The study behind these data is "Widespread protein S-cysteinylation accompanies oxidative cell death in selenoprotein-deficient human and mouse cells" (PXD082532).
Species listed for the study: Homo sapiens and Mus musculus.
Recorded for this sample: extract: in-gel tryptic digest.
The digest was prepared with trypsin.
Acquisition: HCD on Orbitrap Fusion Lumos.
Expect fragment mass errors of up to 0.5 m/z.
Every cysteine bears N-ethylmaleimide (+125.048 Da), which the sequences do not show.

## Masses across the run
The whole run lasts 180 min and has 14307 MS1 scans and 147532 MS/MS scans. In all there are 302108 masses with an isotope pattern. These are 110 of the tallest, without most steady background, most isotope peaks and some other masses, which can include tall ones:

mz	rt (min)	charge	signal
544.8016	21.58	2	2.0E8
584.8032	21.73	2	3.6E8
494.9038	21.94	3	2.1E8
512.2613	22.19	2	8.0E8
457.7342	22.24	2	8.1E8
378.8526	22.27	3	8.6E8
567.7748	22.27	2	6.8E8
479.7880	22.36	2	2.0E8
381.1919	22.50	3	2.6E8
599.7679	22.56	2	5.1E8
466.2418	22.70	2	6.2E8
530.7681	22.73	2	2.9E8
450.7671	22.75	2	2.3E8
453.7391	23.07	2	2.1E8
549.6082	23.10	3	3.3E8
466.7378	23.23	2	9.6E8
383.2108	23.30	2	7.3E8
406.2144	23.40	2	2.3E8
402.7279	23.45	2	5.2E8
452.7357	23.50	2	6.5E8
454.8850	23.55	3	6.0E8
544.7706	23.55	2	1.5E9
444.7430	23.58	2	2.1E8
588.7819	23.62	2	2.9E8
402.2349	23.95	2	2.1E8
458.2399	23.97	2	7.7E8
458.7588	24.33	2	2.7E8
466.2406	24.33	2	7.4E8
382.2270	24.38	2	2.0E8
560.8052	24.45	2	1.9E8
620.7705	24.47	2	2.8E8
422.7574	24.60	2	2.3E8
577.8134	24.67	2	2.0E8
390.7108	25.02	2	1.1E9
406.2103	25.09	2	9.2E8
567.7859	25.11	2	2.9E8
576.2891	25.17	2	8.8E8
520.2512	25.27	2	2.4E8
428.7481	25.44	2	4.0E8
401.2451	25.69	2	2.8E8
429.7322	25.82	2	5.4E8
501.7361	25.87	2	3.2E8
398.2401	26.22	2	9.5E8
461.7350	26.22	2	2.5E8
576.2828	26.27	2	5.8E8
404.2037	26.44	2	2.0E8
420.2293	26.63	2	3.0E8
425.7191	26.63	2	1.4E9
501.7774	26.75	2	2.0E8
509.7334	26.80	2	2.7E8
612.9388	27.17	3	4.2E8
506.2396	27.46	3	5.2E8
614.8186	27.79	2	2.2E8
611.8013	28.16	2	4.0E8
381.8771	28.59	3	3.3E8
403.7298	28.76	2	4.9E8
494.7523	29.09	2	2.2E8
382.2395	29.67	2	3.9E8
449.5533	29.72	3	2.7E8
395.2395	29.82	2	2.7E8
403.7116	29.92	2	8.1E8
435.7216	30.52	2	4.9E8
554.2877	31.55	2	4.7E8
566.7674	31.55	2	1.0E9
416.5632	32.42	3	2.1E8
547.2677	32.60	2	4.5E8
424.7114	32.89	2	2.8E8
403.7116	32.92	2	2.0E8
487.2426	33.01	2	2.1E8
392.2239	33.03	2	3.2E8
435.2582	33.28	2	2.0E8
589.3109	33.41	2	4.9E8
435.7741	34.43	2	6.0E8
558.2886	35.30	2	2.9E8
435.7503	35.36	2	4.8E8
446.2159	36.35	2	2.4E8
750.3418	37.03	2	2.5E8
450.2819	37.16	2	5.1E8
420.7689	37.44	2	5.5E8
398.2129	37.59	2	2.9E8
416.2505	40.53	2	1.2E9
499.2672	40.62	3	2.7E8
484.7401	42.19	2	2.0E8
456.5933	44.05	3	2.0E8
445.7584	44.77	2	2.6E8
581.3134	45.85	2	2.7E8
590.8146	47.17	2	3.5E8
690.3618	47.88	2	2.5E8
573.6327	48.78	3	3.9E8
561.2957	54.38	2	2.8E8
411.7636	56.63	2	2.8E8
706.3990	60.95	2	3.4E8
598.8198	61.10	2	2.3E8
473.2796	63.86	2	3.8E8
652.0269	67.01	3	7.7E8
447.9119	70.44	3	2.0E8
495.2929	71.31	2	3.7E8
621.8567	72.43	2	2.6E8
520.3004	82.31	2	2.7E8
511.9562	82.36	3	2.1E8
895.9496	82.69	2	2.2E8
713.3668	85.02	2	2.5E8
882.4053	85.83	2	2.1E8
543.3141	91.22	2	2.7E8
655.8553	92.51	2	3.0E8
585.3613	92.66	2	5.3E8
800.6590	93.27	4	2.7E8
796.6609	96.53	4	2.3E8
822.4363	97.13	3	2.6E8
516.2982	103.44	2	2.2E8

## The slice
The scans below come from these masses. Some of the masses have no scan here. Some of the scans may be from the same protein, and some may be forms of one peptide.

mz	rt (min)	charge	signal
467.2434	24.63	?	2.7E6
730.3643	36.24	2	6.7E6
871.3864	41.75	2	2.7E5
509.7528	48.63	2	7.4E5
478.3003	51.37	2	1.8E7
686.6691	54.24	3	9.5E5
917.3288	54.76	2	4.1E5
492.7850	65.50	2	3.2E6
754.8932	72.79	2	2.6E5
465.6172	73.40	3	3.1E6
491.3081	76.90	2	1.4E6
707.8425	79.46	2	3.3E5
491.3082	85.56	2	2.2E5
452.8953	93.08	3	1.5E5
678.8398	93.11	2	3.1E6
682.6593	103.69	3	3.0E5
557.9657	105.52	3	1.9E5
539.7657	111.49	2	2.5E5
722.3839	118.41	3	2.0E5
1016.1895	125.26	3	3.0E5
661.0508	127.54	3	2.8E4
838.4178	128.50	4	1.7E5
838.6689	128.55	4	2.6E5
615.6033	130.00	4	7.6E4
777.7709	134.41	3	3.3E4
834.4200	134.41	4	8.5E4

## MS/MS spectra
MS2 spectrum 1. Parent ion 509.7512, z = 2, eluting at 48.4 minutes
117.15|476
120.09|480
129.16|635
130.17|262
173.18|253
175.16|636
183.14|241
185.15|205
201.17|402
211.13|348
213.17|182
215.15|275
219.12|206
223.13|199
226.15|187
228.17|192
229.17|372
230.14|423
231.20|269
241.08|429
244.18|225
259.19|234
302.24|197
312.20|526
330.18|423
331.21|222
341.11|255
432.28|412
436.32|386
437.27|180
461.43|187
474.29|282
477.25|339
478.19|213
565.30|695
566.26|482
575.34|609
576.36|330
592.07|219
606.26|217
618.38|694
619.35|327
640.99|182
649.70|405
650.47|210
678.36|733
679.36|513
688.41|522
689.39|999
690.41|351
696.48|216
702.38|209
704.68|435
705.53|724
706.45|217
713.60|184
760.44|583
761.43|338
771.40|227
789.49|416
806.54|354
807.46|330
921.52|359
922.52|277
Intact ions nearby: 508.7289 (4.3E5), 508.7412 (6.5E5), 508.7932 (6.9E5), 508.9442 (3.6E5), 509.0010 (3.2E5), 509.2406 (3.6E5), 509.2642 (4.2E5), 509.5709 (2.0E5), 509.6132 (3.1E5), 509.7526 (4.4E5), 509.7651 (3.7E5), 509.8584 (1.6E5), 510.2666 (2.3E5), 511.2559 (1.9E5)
Peptide candidates:
* (ac)-DTAAWTVGR [80%]
From: Importin subunit beta-1 (KPNB1, Q14974, Homo sapiens), if the peptide is right
Interpreted peaks:
175.16 → y1
215.15 → y2-NH3
241.08 → b2-H2O
259.19 → b2
302.24 → a3
312.20 → b3-H2O
330.18 → b3
331.21 → y3
432.28 → y4
618.38 → y5
619.35 → y5 M+1
688.41 → b6
689.39 → y6
690.41 → y6 M+1
760.44 → y7
761.43 → y7 M+1

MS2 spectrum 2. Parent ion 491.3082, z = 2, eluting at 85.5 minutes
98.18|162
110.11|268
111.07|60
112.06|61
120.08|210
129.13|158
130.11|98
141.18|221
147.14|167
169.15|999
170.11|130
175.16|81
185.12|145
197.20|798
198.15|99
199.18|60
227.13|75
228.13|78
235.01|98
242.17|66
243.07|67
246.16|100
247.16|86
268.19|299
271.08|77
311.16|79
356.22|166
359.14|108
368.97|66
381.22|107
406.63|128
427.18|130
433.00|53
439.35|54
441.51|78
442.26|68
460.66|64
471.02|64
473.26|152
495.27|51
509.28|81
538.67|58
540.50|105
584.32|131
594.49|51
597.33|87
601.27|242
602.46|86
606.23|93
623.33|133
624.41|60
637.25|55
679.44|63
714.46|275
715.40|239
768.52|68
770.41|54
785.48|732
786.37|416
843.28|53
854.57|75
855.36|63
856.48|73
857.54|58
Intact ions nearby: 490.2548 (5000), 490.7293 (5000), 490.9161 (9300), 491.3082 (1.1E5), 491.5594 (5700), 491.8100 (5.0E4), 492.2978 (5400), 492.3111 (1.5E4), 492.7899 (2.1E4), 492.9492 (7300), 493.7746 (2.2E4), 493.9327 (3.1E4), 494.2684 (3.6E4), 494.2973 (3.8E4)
Peptide candidates:
* (+26)-VAALQNLVK [85%]
From: Importin subunit beta-1 (KPNB1, Q14974, Homo sapiens)
Interpreted peaks:
98.18 → a1
129.13 → y1-H2O
147.14 → y1
169.15 → a2
197.20 → b2
228.13 → y2-H2O
246.16 → y2
268.19 → b3
359.14 → y3
381.22 → b4
473.26 → y4
509.28 → b5
584.32 → y5-NH3
601.27 → y5
602.46 → y5 M+1
606.23 → b6-NH3
623.33 → b6
624.41 → b6 M+1
714.46 → y6
768.52 → y7-NH3
785.48 → y7
786.37 → y7 M+1
856.48 → y8

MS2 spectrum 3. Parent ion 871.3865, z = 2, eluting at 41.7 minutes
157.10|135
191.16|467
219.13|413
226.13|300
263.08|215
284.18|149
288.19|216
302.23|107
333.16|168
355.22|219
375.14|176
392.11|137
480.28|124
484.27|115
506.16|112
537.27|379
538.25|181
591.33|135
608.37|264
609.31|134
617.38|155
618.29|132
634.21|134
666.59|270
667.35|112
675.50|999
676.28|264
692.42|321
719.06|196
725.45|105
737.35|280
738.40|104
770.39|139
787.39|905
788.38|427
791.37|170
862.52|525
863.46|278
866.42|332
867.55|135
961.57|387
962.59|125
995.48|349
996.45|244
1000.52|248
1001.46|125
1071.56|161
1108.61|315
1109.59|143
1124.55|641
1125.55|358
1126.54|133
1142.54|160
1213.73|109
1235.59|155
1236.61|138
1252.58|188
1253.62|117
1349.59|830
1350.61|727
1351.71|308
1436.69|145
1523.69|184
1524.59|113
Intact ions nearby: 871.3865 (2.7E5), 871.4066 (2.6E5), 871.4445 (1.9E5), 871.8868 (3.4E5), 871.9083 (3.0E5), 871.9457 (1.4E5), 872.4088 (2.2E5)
Peptide candidates:
* AFSSPQEEEEAGFTGR [99%]
From: Elongin-A (ELOA, Q14241, Homo sapiens)
Interpreted peaks:
157.10 → y1-H2O
191.16 → a2
219.13 → b2
288.19 → b3-H2O
333.16 → y3
375.14 → b4-H2O
480.28 → y4
537.27 → y5
538.25 → y5 M+1
591.33 → y6-NH3
608.37 → y6
609.31 → y6 M+1
618.29 → b6
675.50 → y12++
719.06 → y13++
737.35 → y7
738.40 → y7 M+1
862.52 → precursor-H2O++
866.42 → y8
867.55 → y8 M+1
995.48 → y9
996.45 → y9 M+1
1124.55 → y10
1125.55 → y10 M+1
1235.59 → y11-NH3
1236.61 → y11-NH3 M+1
1252.58 → y11
1253.62 → y11 M+1
1349.59 → y12
1350.61 → y12 M+1
1436.69 → y13
1523.69 → y14
1524.59 → y14 M+1

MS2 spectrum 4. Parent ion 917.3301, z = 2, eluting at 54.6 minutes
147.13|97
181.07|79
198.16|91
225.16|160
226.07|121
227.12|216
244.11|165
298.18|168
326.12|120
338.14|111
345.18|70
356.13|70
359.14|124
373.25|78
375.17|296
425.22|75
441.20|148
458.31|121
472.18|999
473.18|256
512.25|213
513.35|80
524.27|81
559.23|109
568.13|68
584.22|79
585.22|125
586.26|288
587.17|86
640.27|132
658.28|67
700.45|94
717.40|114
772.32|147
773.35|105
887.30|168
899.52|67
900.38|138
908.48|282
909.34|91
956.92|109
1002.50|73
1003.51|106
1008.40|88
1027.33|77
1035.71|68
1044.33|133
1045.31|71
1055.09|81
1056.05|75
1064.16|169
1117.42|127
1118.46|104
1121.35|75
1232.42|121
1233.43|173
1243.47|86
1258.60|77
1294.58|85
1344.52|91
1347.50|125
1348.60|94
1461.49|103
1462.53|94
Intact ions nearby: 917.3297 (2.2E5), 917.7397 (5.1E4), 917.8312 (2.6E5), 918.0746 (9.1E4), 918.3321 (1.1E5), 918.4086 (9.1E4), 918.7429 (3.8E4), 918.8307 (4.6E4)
Peptide candidates:
* QDENDDDDDWNPCK [99%]
From: Importin subunit beta-1 (KPNB1, Q14974, Homo sapiens)
Interpreted peaks:
147.13 → y1
227.12 → b2-NH3
244.11 → b2
345.18 → a3
356.13 → b3-NH3
373.25 → b3
375.17 → y2
472.18 → y3
473.18 → y3 M+1
559.23 → y8++
568.13 → y4-H2O
584.22 → b5-H2O
585.22 → b5-NH3
586.26 → y4
587.17 → y4 M+1
772.32 → y5
887.30 → y6
908.48 → precursor-H2O++
1002.50 → y7
1044.33 → b9-H2O
1117.42 → y8
1118.46 → y8 M+1
1232.42 → y9
1347.50 → y10
1348.60 → y10 M+1
1461.49 → y11
1462.53 → y11 M+1

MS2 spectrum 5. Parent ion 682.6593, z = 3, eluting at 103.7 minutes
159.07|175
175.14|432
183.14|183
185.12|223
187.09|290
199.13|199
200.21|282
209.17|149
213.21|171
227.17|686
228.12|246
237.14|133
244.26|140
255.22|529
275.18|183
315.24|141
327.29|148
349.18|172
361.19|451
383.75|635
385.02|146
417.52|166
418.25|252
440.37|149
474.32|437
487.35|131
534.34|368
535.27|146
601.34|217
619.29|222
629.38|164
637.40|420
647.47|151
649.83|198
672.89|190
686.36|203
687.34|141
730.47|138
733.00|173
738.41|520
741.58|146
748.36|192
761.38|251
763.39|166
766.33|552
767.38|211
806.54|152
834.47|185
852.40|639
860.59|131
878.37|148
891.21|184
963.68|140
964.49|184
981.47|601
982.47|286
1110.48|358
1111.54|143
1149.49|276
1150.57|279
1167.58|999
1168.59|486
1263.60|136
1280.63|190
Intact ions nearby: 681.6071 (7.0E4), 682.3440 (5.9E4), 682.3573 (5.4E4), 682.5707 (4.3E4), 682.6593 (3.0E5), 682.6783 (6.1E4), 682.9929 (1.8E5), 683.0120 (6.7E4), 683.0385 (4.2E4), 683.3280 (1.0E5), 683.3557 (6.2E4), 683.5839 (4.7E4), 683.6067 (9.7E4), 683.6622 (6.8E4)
Peptide candidates:
* (ac)-VLYSNM(ox)LGEENTYLWR [75%]
From: Solute carrier family 25 member 3 (SLC25A3, Q00325, Homo sapiens), if the peptide is right
Interpreted peaks:
159.07 → Imm-W
175.14 → y1
227.17 → a2
237.14 → b2-H2O
255.22 → b2
361.19 → y2
383.75 → b6++
418.25 → b3
474.32 → y3
487.35 → b4-H2O
601.34 → b5-H2O
619.29 → b5
637.40 → y4
738.41 → y5
748.36 → b6-H2O
766.33 → b6
767.38 → b6 M+1
834.47 → y6-H2O or b14-H2O++
852.40 → y6
964.49 → y7-NH3
981.47 → y7
982.47 → y7 M+1
1110.48 → y8
1111.54 → y8 M+1
1150.57 → y9-NH3
1167.58 → y9
1168.59 → y9 M+1
1263.60 → y10-NH3
1280.63 → y10

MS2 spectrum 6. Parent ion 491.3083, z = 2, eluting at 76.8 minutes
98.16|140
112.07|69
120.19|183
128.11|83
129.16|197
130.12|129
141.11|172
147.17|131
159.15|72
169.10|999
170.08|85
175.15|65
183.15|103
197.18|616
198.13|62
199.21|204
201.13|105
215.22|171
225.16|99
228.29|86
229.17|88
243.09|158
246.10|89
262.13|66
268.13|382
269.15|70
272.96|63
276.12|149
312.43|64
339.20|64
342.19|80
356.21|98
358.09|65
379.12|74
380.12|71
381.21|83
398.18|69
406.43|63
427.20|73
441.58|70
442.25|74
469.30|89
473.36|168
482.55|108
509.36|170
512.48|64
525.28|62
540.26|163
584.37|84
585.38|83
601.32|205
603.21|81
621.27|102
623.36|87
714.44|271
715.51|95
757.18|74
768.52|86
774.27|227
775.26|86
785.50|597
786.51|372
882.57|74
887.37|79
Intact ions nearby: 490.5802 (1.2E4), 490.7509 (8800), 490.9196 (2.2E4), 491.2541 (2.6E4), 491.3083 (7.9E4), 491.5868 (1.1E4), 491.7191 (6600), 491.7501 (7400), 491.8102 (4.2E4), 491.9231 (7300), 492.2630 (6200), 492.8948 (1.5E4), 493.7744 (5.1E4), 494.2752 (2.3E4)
Peptide candidates: none found

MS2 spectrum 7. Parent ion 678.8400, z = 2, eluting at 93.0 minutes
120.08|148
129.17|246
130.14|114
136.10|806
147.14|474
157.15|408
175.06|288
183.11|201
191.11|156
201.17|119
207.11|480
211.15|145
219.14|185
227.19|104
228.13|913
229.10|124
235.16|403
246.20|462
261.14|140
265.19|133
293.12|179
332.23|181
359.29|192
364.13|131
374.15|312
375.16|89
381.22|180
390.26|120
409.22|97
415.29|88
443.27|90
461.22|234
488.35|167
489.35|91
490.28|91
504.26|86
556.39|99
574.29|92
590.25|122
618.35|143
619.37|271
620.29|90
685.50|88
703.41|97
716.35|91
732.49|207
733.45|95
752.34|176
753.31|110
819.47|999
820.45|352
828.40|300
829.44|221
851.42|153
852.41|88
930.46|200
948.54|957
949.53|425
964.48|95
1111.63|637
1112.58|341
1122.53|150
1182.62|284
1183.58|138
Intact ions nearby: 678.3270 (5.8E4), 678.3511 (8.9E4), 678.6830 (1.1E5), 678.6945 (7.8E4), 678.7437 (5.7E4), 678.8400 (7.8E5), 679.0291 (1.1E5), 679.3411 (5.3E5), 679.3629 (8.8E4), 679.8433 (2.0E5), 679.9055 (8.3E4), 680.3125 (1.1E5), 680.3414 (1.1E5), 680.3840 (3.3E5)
Peptide candidates:
* SSAYESLMEIVK [99%]
From: Importin subunit beta-1 (KPNB1, Q14974, Homo sapiens)
Interpreted peaks:
129.17 → y1-H2O
136.10 → Imm-Y
147.14 → y1 or a2
157.15 → b2-H2O
175.06 → b2
228.13 → b3-H2O or y2-H2O
246.20 → y2
359.29 → y3
381.22 → a4
409.22 → b4
488.35 → y4
556.39 → y9++
619.37 → y5
620.29 → y5 M+1
732.49 → y6
733.45 → y6 M+1
819.47 → y7
820.45 → y7 M+1
851.42 → b8-H2O
852.41 → b8-H2O M+1
948.54 → y8
949.53 → y8 M+1
1111.63 → y9
1112.58 → y9 M+1
1182.62 → y10
1183.58 → y10 M+1

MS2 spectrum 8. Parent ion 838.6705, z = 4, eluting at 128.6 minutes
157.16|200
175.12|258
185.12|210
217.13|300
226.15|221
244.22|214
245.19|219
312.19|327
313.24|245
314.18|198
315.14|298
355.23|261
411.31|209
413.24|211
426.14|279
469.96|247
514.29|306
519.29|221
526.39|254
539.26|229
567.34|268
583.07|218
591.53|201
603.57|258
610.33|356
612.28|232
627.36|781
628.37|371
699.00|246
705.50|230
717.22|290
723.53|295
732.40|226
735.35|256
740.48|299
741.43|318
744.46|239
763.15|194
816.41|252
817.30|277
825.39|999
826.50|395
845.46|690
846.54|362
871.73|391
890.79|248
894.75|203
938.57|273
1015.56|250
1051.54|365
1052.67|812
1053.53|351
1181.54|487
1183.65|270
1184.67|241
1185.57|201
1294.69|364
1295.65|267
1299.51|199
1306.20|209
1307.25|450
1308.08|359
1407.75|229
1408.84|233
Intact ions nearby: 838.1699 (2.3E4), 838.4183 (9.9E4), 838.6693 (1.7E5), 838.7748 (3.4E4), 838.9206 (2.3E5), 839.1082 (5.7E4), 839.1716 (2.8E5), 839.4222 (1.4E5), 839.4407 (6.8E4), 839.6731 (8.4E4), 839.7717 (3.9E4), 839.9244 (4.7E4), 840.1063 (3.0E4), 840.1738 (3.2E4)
Peptide candidates:
* ALQSNIIPFCDEVM(ox)QLLLENLGNENVHR isolated at M+1 [50%]
* ALQSNILPFCDEVM(ox)QLLLENLGNENVHR isolated at M+1 [50%]
From: Importin subunit beta-1 (KPNB1, Q14974, Homo sapiens)
Interpreted peaks for the first candidate:
175.12 → y1
185.12 → b2
312.19 → y2
411.31 → y3
413.24 → y7++
469.96 → y8++
514.29 → b5
591.53 → y10++
610.33 → b6-NH3
627.36 → b6
628.37 → b6 M+1
740.48 → b7
825.39 → y7
826.50 → y7 M+1
938.57 → y8
1052.67 → y9
1053.53 → y9 M+1
1181.54 → y10
1294.69 → y11
1295.65 → y11 M+1
1306.20 → y21++
1407.75 → y12
1408.84 → y12 M+1

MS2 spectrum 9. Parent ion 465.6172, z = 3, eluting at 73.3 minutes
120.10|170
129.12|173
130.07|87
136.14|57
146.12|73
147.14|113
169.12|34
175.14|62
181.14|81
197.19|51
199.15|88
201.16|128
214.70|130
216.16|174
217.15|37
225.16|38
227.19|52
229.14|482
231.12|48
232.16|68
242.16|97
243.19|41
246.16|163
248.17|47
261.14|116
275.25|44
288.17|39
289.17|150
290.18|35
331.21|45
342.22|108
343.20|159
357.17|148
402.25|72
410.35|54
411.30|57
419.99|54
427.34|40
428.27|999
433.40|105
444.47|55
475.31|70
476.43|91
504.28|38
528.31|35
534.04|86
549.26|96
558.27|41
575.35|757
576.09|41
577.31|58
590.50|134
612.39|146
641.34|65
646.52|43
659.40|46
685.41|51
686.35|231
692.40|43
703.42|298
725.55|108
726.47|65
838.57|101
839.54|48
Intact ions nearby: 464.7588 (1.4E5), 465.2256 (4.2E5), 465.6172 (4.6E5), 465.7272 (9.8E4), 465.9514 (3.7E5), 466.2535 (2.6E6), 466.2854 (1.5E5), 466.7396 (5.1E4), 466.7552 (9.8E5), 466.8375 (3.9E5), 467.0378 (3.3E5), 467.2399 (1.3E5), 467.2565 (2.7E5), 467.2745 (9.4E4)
Peptide candidates:
* SQLDIIIHSLKK [90%]
From: X-ray repair cross-complementing protein 5 (XRCC5, P13010, Homo sapiens)
Interpreted peaks:
129.12 → y1-H2O
147.14 → y1
199.15 → b2-NH3
216.16 → b2
275.25 → y2
419.99 → y7++
475.31 → y4
476.43 → y8++
504.28 → b9++
534.04 → y9++
590.50 → y10++
612.39 → y5
725.55 → y6
726.47 → y6 M+1
838.57 → y7
839.54 → y7 M+1

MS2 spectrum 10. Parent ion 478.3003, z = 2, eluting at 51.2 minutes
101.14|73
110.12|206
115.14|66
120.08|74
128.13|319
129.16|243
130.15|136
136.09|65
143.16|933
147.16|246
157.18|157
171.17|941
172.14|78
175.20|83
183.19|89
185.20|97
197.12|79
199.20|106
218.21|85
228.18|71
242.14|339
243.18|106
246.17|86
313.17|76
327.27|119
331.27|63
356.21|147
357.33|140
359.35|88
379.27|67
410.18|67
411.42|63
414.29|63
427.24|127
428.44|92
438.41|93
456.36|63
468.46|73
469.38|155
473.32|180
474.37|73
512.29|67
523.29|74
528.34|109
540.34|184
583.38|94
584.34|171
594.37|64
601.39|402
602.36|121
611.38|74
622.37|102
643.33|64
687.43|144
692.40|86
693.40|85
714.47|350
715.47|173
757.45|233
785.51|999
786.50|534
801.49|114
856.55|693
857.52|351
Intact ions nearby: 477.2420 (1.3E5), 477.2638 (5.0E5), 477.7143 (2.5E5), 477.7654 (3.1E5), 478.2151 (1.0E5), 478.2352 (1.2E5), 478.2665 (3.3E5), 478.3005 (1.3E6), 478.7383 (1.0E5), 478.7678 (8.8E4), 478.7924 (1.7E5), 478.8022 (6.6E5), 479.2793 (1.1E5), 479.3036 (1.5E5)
Compared with scan 2, the neutral mass is about 26.02 Da lighter. Recurring here: scan 2's y1, y2, y3, y4, y5, y6, y7 and y8. Shifted by that mass: scan 2's b2 to 171.17, b3 to 242.14.
Peptide candidates:
* VAALQNLVK [99%]
From: Importin subunit beta-1 (KPNB1, Q14974, Homo sapiens)
Interpreted peaks:
143.16 → a2
147.16 → y1
171.17 → b2
228.18 → y2-H2O
242.14 → b3
246.17 → y2
327.27 → a4
359.35 → y3
456.36 → y4-NH3
469.38 → precursor-H2O++
473.32 → y4
474.37 → y4 M+1
583.38 → y5-H2O
584.34 → y5-NH3
601.39 → y5
602.36 → y5 M+1
692.40 → b7-H2O
714.47 → y6
715.47 → y6 M+1
785.51 → y7
786.50 → y7 M+1
856.55 → y8
857.52 → y8 M+1

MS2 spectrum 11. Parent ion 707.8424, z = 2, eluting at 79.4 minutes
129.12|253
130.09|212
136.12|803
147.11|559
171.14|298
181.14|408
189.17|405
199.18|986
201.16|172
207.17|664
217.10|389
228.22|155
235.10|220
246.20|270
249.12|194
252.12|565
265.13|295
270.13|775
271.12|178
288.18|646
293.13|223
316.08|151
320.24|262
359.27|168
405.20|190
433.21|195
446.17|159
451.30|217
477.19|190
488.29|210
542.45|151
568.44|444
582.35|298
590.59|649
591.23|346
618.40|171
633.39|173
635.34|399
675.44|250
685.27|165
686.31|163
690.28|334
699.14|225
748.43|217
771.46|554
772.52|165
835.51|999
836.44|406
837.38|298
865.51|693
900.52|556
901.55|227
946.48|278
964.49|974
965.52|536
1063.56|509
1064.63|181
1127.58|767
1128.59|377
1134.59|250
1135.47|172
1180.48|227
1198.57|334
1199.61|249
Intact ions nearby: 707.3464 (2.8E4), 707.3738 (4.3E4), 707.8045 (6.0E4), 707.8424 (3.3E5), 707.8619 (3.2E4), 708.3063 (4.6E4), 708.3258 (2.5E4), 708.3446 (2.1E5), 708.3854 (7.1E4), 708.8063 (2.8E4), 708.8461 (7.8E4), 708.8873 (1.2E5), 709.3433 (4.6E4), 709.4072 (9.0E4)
Compared with scan 7, this peptide measures about 58.00 Da heavier. Recurring here: scan 7's y2, y3 and y4.
Peptide candidates:
* (ac)-SSAYESLM(ox)EIVK [80%]
From: Importin subunit beta-1 (KPNB1, Q14974, Homo sapiens), if the peptide is right
Interpreted peaks:
129.12 → y1-H2O
136.12 → Imm-Y
147.11 → y1
189.17 → a2
199.18 → b2-H2O
217.10 → b2
228.22 → y2-H2O
246.20 → y2
270.13 → b3-H2O
288.18 → b3
359.27 → y3
433.21 → b4-H2O
451.30 → b4
488.29 → y4
618.40 → y5-NH3
635.34 → y5
699.14 → precursor-H2O++
748.43 → y6
835.51 → y7
836.44 → y7 M+1
946.48 → y8-H2O
964.49 → y8
965.52 → y8 M+1
1127.58 → y9
1128.59 → y9 M+1
1198.57 → y10
1199.61 → y10 M+1

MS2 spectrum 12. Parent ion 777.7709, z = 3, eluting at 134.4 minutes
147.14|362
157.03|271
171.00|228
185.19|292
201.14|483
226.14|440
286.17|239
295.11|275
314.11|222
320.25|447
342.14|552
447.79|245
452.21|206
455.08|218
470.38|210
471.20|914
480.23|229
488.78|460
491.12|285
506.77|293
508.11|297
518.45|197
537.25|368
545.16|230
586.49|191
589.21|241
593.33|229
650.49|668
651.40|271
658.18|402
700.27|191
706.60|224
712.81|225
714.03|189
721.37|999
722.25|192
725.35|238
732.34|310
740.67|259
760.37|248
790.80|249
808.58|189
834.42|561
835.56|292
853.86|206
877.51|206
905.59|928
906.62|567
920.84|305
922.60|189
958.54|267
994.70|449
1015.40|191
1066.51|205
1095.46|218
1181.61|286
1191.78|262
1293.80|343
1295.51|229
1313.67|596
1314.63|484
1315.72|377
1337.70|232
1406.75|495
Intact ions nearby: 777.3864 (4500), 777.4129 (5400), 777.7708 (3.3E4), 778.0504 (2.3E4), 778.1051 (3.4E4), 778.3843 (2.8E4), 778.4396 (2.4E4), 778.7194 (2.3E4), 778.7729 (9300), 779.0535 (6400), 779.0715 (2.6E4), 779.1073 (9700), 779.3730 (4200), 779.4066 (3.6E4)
Peptide candidates: unidentified

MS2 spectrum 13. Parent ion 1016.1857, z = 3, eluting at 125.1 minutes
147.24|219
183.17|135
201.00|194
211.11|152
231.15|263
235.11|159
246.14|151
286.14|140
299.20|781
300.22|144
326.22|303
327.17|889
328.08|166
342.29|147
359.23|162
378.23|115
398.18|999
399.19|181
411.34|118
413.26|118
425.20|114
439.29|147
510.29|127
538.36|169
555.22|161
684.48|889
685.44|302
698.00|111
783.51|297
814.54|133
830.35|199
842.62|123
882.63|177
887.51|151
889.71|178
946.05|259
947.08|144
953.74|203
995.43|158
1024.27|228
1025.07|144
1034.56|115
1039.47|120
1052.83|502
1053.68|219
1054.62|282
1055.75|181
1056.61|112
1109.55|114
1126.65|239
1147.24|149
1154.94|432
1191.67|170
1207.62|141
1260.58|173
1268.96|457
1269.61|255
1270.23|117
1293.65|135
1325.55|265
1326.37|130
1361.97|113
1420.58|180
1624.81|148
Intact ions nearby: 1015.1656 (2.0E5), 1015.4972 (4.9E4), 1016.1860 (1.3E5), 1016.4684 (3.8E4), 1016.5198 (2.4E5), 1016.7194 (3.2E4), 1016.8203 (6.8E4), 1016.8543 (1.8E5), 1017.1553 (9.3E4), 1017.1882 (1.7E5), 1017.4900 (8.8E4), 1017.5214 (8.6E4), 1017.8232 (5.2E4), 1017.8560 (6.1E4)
Peptide candidates:
* YYALCGFGGVLSCGLTHTAVVPLDLVK [99%]
From: a variant or close relative of Solute carrier family 25 member 3 (SLC25A3, Q00325, Homo sapiens)
Interpreted peaks:
147.24 → y1
246.14 → y2
299.20 → a2
327.17 → b2
342.29 → y3-NH3
359.23 → y3
398.18 → b3
399.19 → b3 M+1
684.48 → y6
685.44 → y6 M+1
783.51 → y7
882.63 → y8
889.71 → y16++
946.05 → y17++
953.74 → y9
995.43 → y18++
1024.27 → y19++
1039.47 → b9-H2O
1052.83 → y20++
1054.62 → y10
1055.75 → y10 M+1
1154.94 → y22++
1191.67 → y11
1268.96 → y23++
1269.61 → b11
1325.55 → y24++

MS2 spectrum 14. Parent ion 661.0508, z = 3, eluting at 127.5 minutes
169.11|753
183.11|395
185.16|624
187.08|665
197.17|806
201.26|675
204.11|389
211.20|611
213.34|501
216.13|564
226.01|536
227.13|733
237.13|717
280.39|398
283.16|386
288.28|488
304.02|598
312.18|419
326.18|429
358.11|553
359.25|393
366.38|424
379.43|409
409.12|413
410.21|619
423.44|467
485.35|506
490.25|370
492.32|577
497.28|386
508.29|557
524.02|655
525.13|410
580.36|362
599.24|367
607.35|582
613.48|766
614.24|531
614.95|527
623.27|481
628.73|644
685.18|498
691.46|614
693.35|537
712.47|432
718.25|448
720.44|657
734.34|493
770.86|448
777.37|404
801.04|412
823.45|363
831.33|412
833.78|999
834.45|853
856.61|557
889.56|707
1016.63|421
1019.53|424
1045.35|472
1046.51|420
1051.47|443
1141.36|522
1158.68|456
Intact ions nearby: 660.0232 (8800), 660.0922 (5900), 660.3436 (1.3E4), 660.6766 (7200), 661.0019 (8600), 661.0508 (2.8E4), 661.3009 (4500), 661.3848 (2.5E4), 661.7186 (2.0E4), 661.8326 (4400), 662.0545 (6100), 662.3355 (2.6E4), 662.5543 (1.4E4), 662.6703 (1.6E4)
Peptide candidates:
* VPDVLPVLPDLPLPAIQAN [99%]
From: Elongin-A (ELOA, Q14241, Homo sapiens)
Interpreted peaks:
169.11 → a2
197.17 → b2
204.11 → y2
312.18 → b3
613.48 → y6
628.73 → b12++
685.18 → b13++
720.44 → b7
823.45 → y8
889.56 → b17++
1051.47 → y10
1158.68 → b11

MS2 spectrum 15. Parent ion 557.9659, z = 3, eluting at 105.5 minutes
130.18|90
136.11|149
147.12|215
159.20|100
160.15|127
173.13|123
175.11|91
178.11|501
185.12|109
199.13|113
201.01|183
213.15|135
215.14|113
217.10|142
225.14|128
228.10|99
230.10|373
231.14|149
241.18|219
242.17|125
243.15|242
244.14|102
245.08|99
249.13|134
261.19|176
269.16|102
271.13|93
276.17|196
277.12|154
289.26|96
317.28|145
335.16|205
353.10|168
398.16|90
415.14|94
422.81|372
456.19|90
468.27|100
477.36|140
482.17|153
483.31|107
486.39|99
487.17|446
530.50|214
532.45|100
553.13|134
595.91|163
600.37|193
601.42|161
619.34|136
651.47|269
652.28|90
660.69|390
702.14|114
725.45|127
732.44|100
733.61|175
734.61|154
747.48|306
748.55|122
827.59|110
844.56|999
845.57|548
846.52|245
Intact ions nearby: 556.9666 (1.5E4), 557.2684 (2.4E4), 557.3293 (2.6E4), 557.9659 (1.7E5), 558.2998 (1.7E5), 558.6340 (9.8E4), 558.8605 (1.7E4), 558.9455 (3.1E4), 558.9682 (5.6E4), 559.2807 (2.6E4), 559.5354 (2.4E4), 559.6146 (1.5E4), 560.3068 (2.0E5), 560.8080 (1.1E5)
Peptide candidates:
* (ac)-YM(ox)EAFKPFLGIGLK [90%]
From: Importin subunit beta-1 (KPNB1, Q14974, Homo sapiens)
Interpreted peaks:
136.11 → Imm-Y
147.12 → y1
178.11 → a1
243.15 → y2-NH3
317.28 → y3
353.10 → b2
422.81 → y8++
482.17 → b3
487.17 → y5 or y9++
553.13 → b4
595.91 → y11++
600.37 → y6
660.69 → y12++
747.48 → y7
748.55 → y7 M+1
844.56 → y8
845.57 → y8 M+1

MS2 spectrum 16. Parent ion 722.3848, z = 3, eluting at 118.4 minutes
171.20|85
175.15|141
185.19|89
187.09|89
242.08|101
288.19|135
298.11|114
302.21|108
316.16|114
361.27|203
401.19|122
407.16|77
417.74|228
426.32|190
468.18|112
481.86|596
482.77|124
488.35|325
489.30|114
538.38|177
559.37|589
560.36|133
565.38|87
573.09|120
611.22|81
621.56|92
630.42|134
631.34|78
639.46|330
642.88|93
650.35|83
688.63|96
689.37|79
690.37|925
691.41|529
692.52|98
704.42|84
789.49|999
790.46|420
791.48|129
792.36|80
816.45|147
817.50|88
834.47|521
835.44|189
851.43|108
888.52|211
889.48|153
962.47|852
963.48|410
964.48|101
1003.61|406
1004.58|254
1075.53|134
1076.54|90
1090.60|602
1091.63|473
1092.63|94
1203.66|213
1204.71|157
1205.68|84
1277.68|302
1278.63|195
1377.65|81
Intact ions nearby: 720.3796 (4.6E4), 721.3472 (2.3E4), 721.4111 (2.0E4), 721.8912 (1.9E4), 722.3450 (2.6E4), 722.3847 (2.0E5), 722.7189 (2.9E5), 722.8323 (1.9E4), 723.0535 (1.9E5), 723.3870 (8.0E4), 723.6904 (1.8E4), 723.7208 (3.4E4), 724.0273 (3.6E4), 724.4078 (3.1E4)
Peptide candidates:
* (ac)-VQHQDALQISDVVMASLLR [45%]
From: Importin subunit beta-1 (KPNB1, Q14974, Homo sapiens), if the peptide is right
Interpreted peaks:
175.15 → y1
242.08 → a2
288.19 → y2
361.27 → b6++
401.19 → y3
407.16 → b3
417.74 → b7++
481.86 → b8++
488.35 → y4
489.30 → y4 M+1
538.38 → b9++
559.37 → y5
560.36 → y5 M+1
630.42 → b11-H2O++
639.46 → b11++
650.35 → b5
690.37 → y6
691.41 → y6 M+1
789.49 → y7
790.46 → y7 M+1
834.47 → b7
835.44 → b7 M+1
888.52 → y8
889.48 → y8 M+1
962.47 → b8
963.48 → b8 M+1
1003.61 → y9
1004.58 → y9 M+1
1075.53 → b9
1076.54 → b9 M+1
1090.60 → y10
1091.63 → y10 M+1
1203.66 → y11
1204.71 → y11 M+1
1277.68 → b11
1278.63 → b11 M+1

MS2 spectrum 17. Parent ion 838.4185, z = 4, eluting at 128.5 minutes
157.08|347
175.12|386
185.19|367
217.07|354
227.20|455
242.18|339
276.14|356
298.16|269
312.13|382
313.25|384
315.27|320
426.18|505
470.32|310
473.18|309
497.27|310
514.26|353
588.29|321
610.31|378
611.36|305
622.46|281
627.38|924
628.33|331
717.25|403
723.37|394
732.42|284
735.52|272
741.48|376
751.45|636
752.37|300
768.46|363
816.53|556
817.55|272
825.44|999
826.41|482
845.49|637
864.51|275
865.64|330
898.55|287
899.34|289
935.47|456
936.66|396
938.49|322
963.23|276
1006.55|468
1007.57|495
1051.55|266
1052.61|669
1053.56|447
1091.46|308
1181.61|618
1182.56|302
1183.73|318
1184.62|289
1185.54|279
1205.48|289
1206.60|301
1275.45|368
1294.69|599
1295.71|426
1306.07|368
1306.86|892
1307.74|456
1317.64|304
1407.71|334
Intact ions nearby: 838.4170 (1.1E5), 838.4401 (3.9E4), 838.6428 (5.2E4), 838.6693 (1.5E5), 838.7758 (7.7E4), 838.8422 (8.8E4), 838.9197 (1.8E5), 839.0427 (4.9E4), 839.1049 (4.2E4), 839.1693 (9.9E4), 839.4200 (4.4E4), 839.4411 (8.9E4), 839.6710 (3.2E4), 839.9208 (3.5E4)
Peptide candidates:
* ALQSNIIPFCDEVM(ox)QLLLENLGNENVHR [50%]
* ALQSNILPFCDEVM(ox)QLLLENLGNENVHR [50%]
From: Importin subunit beta-1 (KPNB1, Q14974, Homo sapiens)
Interpreted peaks for the first candidate:
175.12 → y1
185.19 → b2
312.13 → y2
313.25 → b3
514.26 → b5
627.38 → b6
628.33 → b6 M+1
768.46 → y6
825.44 → y7
826.41 → y7 M+1
898.55 → y15++
938.49 → y8
1052.61 → y9
1053.56 → y9 M+1
1181.61 → y10
1182.56 → y10 M+1
1294.69 → y11
1295.71 → y11 M+1
1306.07 → y21++
1407.71 → y12

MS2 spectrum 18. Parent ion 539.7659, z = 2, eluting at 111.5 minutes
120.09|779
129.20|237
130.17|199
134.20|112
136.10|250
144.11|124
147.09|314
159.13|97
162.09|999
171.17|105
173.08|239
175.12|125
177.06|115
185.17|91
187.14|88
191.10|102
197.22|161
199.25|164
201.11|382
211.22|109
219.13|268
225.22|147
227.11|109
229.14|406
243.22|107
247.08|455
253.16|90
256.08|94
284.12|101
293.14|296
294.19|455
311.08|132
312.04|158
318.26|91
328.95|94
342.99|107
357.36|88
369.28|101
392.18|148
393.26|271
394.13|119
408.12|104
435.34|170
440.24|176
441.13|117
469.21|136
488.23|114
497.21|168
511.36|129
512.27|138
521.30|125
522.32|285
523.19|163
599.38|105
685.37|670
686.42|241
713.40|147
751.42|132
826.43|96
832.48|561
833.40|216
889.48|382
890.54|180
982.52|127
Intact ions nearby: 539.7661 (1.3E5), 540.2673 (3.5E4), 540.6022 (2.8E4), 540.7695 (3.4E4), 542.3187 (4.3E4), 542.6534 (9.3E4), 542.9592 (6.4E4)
Peptide candidates:
* (ac)-FGFYEVFK [80%]
From: Solute carrier family 25 member 3 (SLC25A3, Q00325, Homo sapiens), if the peptide is right
Interpreted peaks:
120.09 → Imm-F
136.10 → Imm-Y
147.09 → y1
162.09 → a1
219.13 → a2
229.14 → b2-H2O
247.08 → b2
294.19 → y2
393.26 → y3
522.32 → y4
685.37 → y5
686.42 → y5 M+1
832.48 → y6
833.40 → y6 M+1
889.48 → y7
890.54 → y7 M+1

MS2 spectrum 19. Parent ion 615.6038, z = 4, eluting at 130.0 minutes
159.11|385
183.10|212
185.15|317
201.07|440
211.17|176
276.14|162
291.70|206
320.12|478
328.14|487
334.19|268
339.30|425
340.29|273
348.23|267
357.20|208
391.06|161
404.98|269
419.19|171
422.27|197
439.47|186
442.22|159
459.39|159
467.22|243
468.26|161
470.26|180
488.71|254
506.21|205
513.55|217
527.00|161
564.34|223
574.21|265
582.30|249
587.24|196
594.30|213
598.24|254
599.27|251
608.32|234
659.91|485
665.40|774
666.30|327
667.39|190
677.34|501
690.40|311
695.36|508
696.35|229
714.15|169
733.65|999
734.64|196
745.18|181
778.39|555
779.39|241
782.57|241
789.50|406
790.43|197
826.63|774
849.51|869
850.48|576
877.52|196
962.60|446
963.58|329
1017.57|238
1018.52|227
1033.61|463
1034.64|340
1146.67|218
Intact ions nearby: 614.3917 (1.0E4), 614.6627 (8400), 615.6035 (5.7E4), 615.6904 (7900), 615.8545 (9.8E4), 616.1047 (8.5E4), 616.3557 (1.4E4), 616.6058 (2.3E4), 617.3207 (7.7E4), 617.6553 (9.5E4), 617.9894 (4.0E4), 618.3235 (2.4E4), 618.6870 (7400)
Peptide candidates:
* (ac)-SVKPQILSVFGDIALAIGGEFKK [80%]
From: Importin subunit beta-1 (KPNB1, Q14974, Homo sapiens), if the peptide is right
Interpreted peaks:
201.07 → a2
211.17 → b2-H2O
276.14 → y4++
291.70 → b5++
348.23 → b6++
357.20 → b3
404.98 → b7++
422.27 → y3
564.34 → b5-H2O
574.21 → y11++
582.30 → b5
608.32 → y5
659.91 → y13++
665.40 → y6
666.30 → y6 M+1
695.36 → b6
696.35 → b6 M+1
714.15 → b13++
733.65 → y14++
778.39 → y7
779.39 → y7 M+1
826.63 → y16++
849.51 → y8
850.48 → y8 M+1
877.52 → b8-H2O
962.60 → y9
963.58 → y9 M+1
1033.61 → y10
1034.64 → y10 M+1
1146.67 → y11

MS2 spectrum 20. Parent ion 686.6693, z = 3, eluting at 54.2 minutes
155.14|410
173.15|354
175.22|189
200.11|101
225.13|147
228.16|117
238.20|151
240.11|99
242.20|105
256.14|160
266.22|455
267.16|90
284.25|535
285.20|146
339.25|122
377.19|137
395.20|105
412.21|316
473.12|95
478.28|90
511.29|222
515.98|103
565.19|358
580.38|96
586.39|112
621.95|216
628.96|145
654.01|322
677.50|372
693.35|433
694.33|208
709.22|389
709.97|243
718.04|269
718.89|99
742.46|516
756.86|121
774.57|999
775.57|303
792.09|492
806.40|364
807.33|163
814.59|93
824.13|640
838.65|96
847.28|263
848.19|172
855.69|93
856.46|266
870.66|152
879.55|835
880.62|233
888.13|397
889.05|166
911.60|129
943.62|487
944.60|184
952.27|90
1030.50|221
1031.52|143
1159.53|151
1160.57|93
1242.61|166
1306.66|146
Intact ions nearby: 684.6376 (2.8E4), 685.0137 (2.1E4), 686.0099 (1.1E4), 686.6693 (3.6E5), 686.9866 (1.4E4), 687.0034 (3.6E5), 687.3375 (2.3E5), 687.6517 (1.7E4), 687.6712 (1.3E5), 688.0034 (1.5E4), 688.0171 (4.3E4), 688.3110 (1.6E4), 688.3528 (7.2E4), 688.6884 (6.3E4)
Peptide candidates:
* (ac)-LQQVLQM(ox)ESHIQSTSDR [50%]
From: Importin subunit beta-1 (KPNB1, Q14974, Homo sapiens), if the peptide is right
Interpreted peaks:
175.22 → y1
256.14 → a2
284.25 → b2
377.19 → y3
395.20 → b3-NH3
412.21 → b3
478.28 → y4
511.29 → b4
515.98 → y9++
565.19 → y5
580.38 → y10++
654.01 → y11++
693.35 → y6
694.33 → y6 M+1
718.04 → y12++
774.57 → y13++
806.40 → y7
807.33 → y7 M+1
824.13 → y14++
888.13 → y15++
952.27 → y16++
1030.50 → y9
1031.52 → y9 M+1
1159.53 → y10
1160.57 → y10 M+1
1306.66 → y11

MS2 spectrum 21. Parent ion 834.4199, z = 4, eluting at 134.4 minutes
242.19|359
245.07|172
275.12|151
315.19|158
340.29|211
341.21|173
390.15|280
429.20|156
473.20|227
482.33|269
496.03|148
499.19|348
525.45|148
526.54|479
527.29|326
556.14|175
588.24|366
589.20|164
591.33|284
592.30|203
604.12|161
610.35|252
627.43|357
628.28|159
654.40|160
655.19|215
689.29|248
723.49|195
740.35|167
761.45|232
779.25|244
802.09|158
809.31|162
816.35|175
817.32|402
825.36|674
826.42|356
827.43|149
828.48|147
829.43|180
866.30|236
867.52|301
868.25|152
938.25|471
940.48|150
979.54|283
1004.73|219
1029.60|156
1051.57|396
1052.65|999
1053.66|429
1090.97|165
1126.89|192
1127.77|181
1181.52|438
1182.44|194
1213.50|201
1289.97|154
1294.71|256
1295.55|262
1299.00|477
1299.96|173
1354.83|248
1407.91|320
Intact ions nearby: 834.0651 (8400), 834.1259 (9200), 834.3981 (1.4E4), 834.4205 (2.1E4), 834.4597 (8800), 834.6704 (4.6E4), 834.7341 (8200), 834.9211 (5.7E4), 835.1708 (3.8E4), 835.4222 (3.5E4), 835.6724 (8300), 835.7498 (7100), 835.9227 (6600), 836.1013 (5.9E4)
Peptide candidates:
* ALQSNIIPFCDEVMQLLLENLGNENVHR [45%]
* ALQSNILPFCDEVMQLLLENLGNENVHR [45%]
From: Importin subunit beta-1 (KPNB1, Q14974, Homo sapiens)
Interpreted peaks for the first candidate:
525.45 → y4
591.33 → y10++
610.35 → b6-NH3
627.43 → b6
628.28 → b6 M+1
654.40 → y5
723.49 → b7-NH3
740.35 → b7
825.36 → y7
826.42 → y7 M+1
938.25 → y8
940.48 → y16++
979.54 → y24+++
1004.73 → y17++
1052.65 → y9
1053.66 → y9 M+1
1181.52 → y10
1182.44 → y10 M+1
1294.71 → y11
1354.83 → y22++
1407.91 → y12

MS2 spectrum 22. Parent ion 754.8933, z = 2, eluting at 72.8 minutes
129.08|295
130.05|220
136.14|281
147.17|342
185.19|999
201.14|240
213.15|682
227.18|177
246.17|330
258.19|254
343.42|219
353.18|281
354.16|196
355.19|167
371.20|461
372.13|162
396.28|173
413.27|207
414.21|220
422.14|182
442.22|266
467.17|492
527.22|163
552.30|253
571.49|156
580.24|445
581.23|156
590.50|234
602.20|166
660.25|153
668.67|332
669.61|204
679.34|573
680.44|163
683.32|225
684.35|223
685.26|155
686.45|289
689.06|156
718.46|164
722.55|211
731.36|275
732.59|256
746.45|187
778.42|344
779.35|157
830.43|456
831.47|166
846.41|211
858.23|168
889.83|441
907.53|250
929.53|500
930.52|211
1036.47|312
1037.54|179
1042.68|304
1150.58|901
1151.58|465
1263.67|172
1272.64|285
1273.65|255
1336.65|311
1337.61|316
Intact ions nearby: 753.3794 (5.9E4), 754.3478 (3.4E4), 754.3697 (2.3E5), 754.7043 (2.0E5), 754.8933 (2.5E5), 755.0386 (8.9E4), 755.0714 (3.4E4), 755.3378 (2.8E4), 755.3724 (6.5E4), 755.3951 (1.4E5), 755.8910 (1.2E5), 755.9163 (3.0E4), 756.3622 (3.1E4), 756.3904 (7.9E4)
Peptide candidates:
* CTHLVVEENIVK [99%]
From: Protein ECT2 (ECT2, Q9H8V3, Homo sapiens)
Interpreted peaks:
129.08 → y1-H2O
147.17 → y1
201.14 → a1
246.17 → y2
467.17 → b3
552.30 → a4
580.24 → b4
581.23 → b4 M+1
590.50 → y10++
602.20 → y5
679.34 → b5
680.44 → b5 M+1
731.36 → y6
778.42 → b6
779.35 → b6 M+1
830.43 → y7
831.47 → y7 M+1
907.53 → b7
929.53 → y8
930.52 → y8 M+1
1036.47 → b8
1037.54 → b8 M+1
1042.68 → y9
1150.58 → b9
1151.58 → b9 M+1
1263.67 → b10 or y11-NH3

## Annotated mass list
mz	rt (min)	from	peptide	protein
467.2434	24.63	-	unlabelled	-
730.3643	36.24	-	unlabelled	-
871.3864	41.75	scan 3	AFSSPQEEEEAGFTGR	ELOA
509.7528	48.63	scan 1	(ac)-DTAAWTVGR (uncertain)	KPNB1, if the peptide is right
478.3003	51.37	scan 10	VAALQNLVK	KPNB1
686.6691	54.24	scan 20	(ac)-LQQVLQM(ox)ESHIQSTSDR (uncertain)	KPNB1, if the peptide is right
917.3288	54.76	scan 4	QDENDDDDDWNPCK	KPNB1
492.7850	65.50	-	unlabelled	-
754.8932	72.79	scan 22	CTHLVVEENIVK	ECT2
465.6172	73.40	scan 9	SQLDIIIHSLKK	XRCC5
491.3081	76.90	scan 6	unlabelled	-
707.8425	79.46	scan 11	(ac)-SSAYESLM(ox)EIVK (uncertain)	KPNB1, if the peptide is right
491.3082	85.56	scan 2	(+26)-VAALQNLVK	KPNB1
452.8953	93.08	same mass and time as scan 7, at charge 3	SSAYESLMEIVK	KPNB1
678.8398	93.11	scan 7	SSAYESLMEIVK	KPNB1
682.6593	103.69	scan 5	(ac)-VLYSNM(ox)LGEENTYLWR (uncertain)	SLC25A3, if the peptide is right
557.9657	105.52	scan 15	(ac)-YM(ox)EAFKPFLGIGLK	KPNB1
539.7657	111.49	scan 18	(ac)-FGFYEVFK (uncertain)	SLC25A3, if the peptide is right
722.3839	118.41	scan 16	(ac)-VQHQDALQISDVVMASLLR (only a guess)	KPNB1, if the peptide is right
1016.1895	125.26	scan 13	YYALCGFGGVLSCGLTHTAVVPLDLVK	a variant or close relative of SLC25A3
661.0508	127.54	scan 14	VPDVLPVLPDLPLPAIQAN	ELOA
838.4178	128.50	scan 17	ALQSNIIPFCDEVM(ox)QLLLENLGNENVHR (I or L uncertain)	KPNB1
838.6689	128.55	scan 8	ALQSNIIPFCDEVM(ox)QLLLENLGNENVHR isolated at M+1 (I or L uncertain)	KPNB1
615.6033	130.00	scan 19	(ac)-SVKPQILSVFGDIALAIGGEFKK (uncertain)	KPNB1, if the peptide is right
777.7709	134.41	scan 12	unlabelled	-
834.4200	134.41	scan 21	ALQSNIIPFCDEVMQLLLENLGNENVHR (I or L uncertain)	KPNB1

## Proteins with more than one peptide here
- Scans 2, 4, 7, 8, 10, 15, 17 and 21: 5 peptides of Importin subunit beta-1 (KPNB1, Q14974, Homo sapiens). These scans cover residues 235-243, 333-346, 526-537, 646-659 and 680-707 of its 876 residues. Scans 1, 11, 16, 19 and 20 may belong here too.
- Scans 3 and 14: 2 peptides of Elongin-A (ELOA, Q14241, Homo sapiens). These scans cover residues 476-494 and 513-528 of its 772 residues.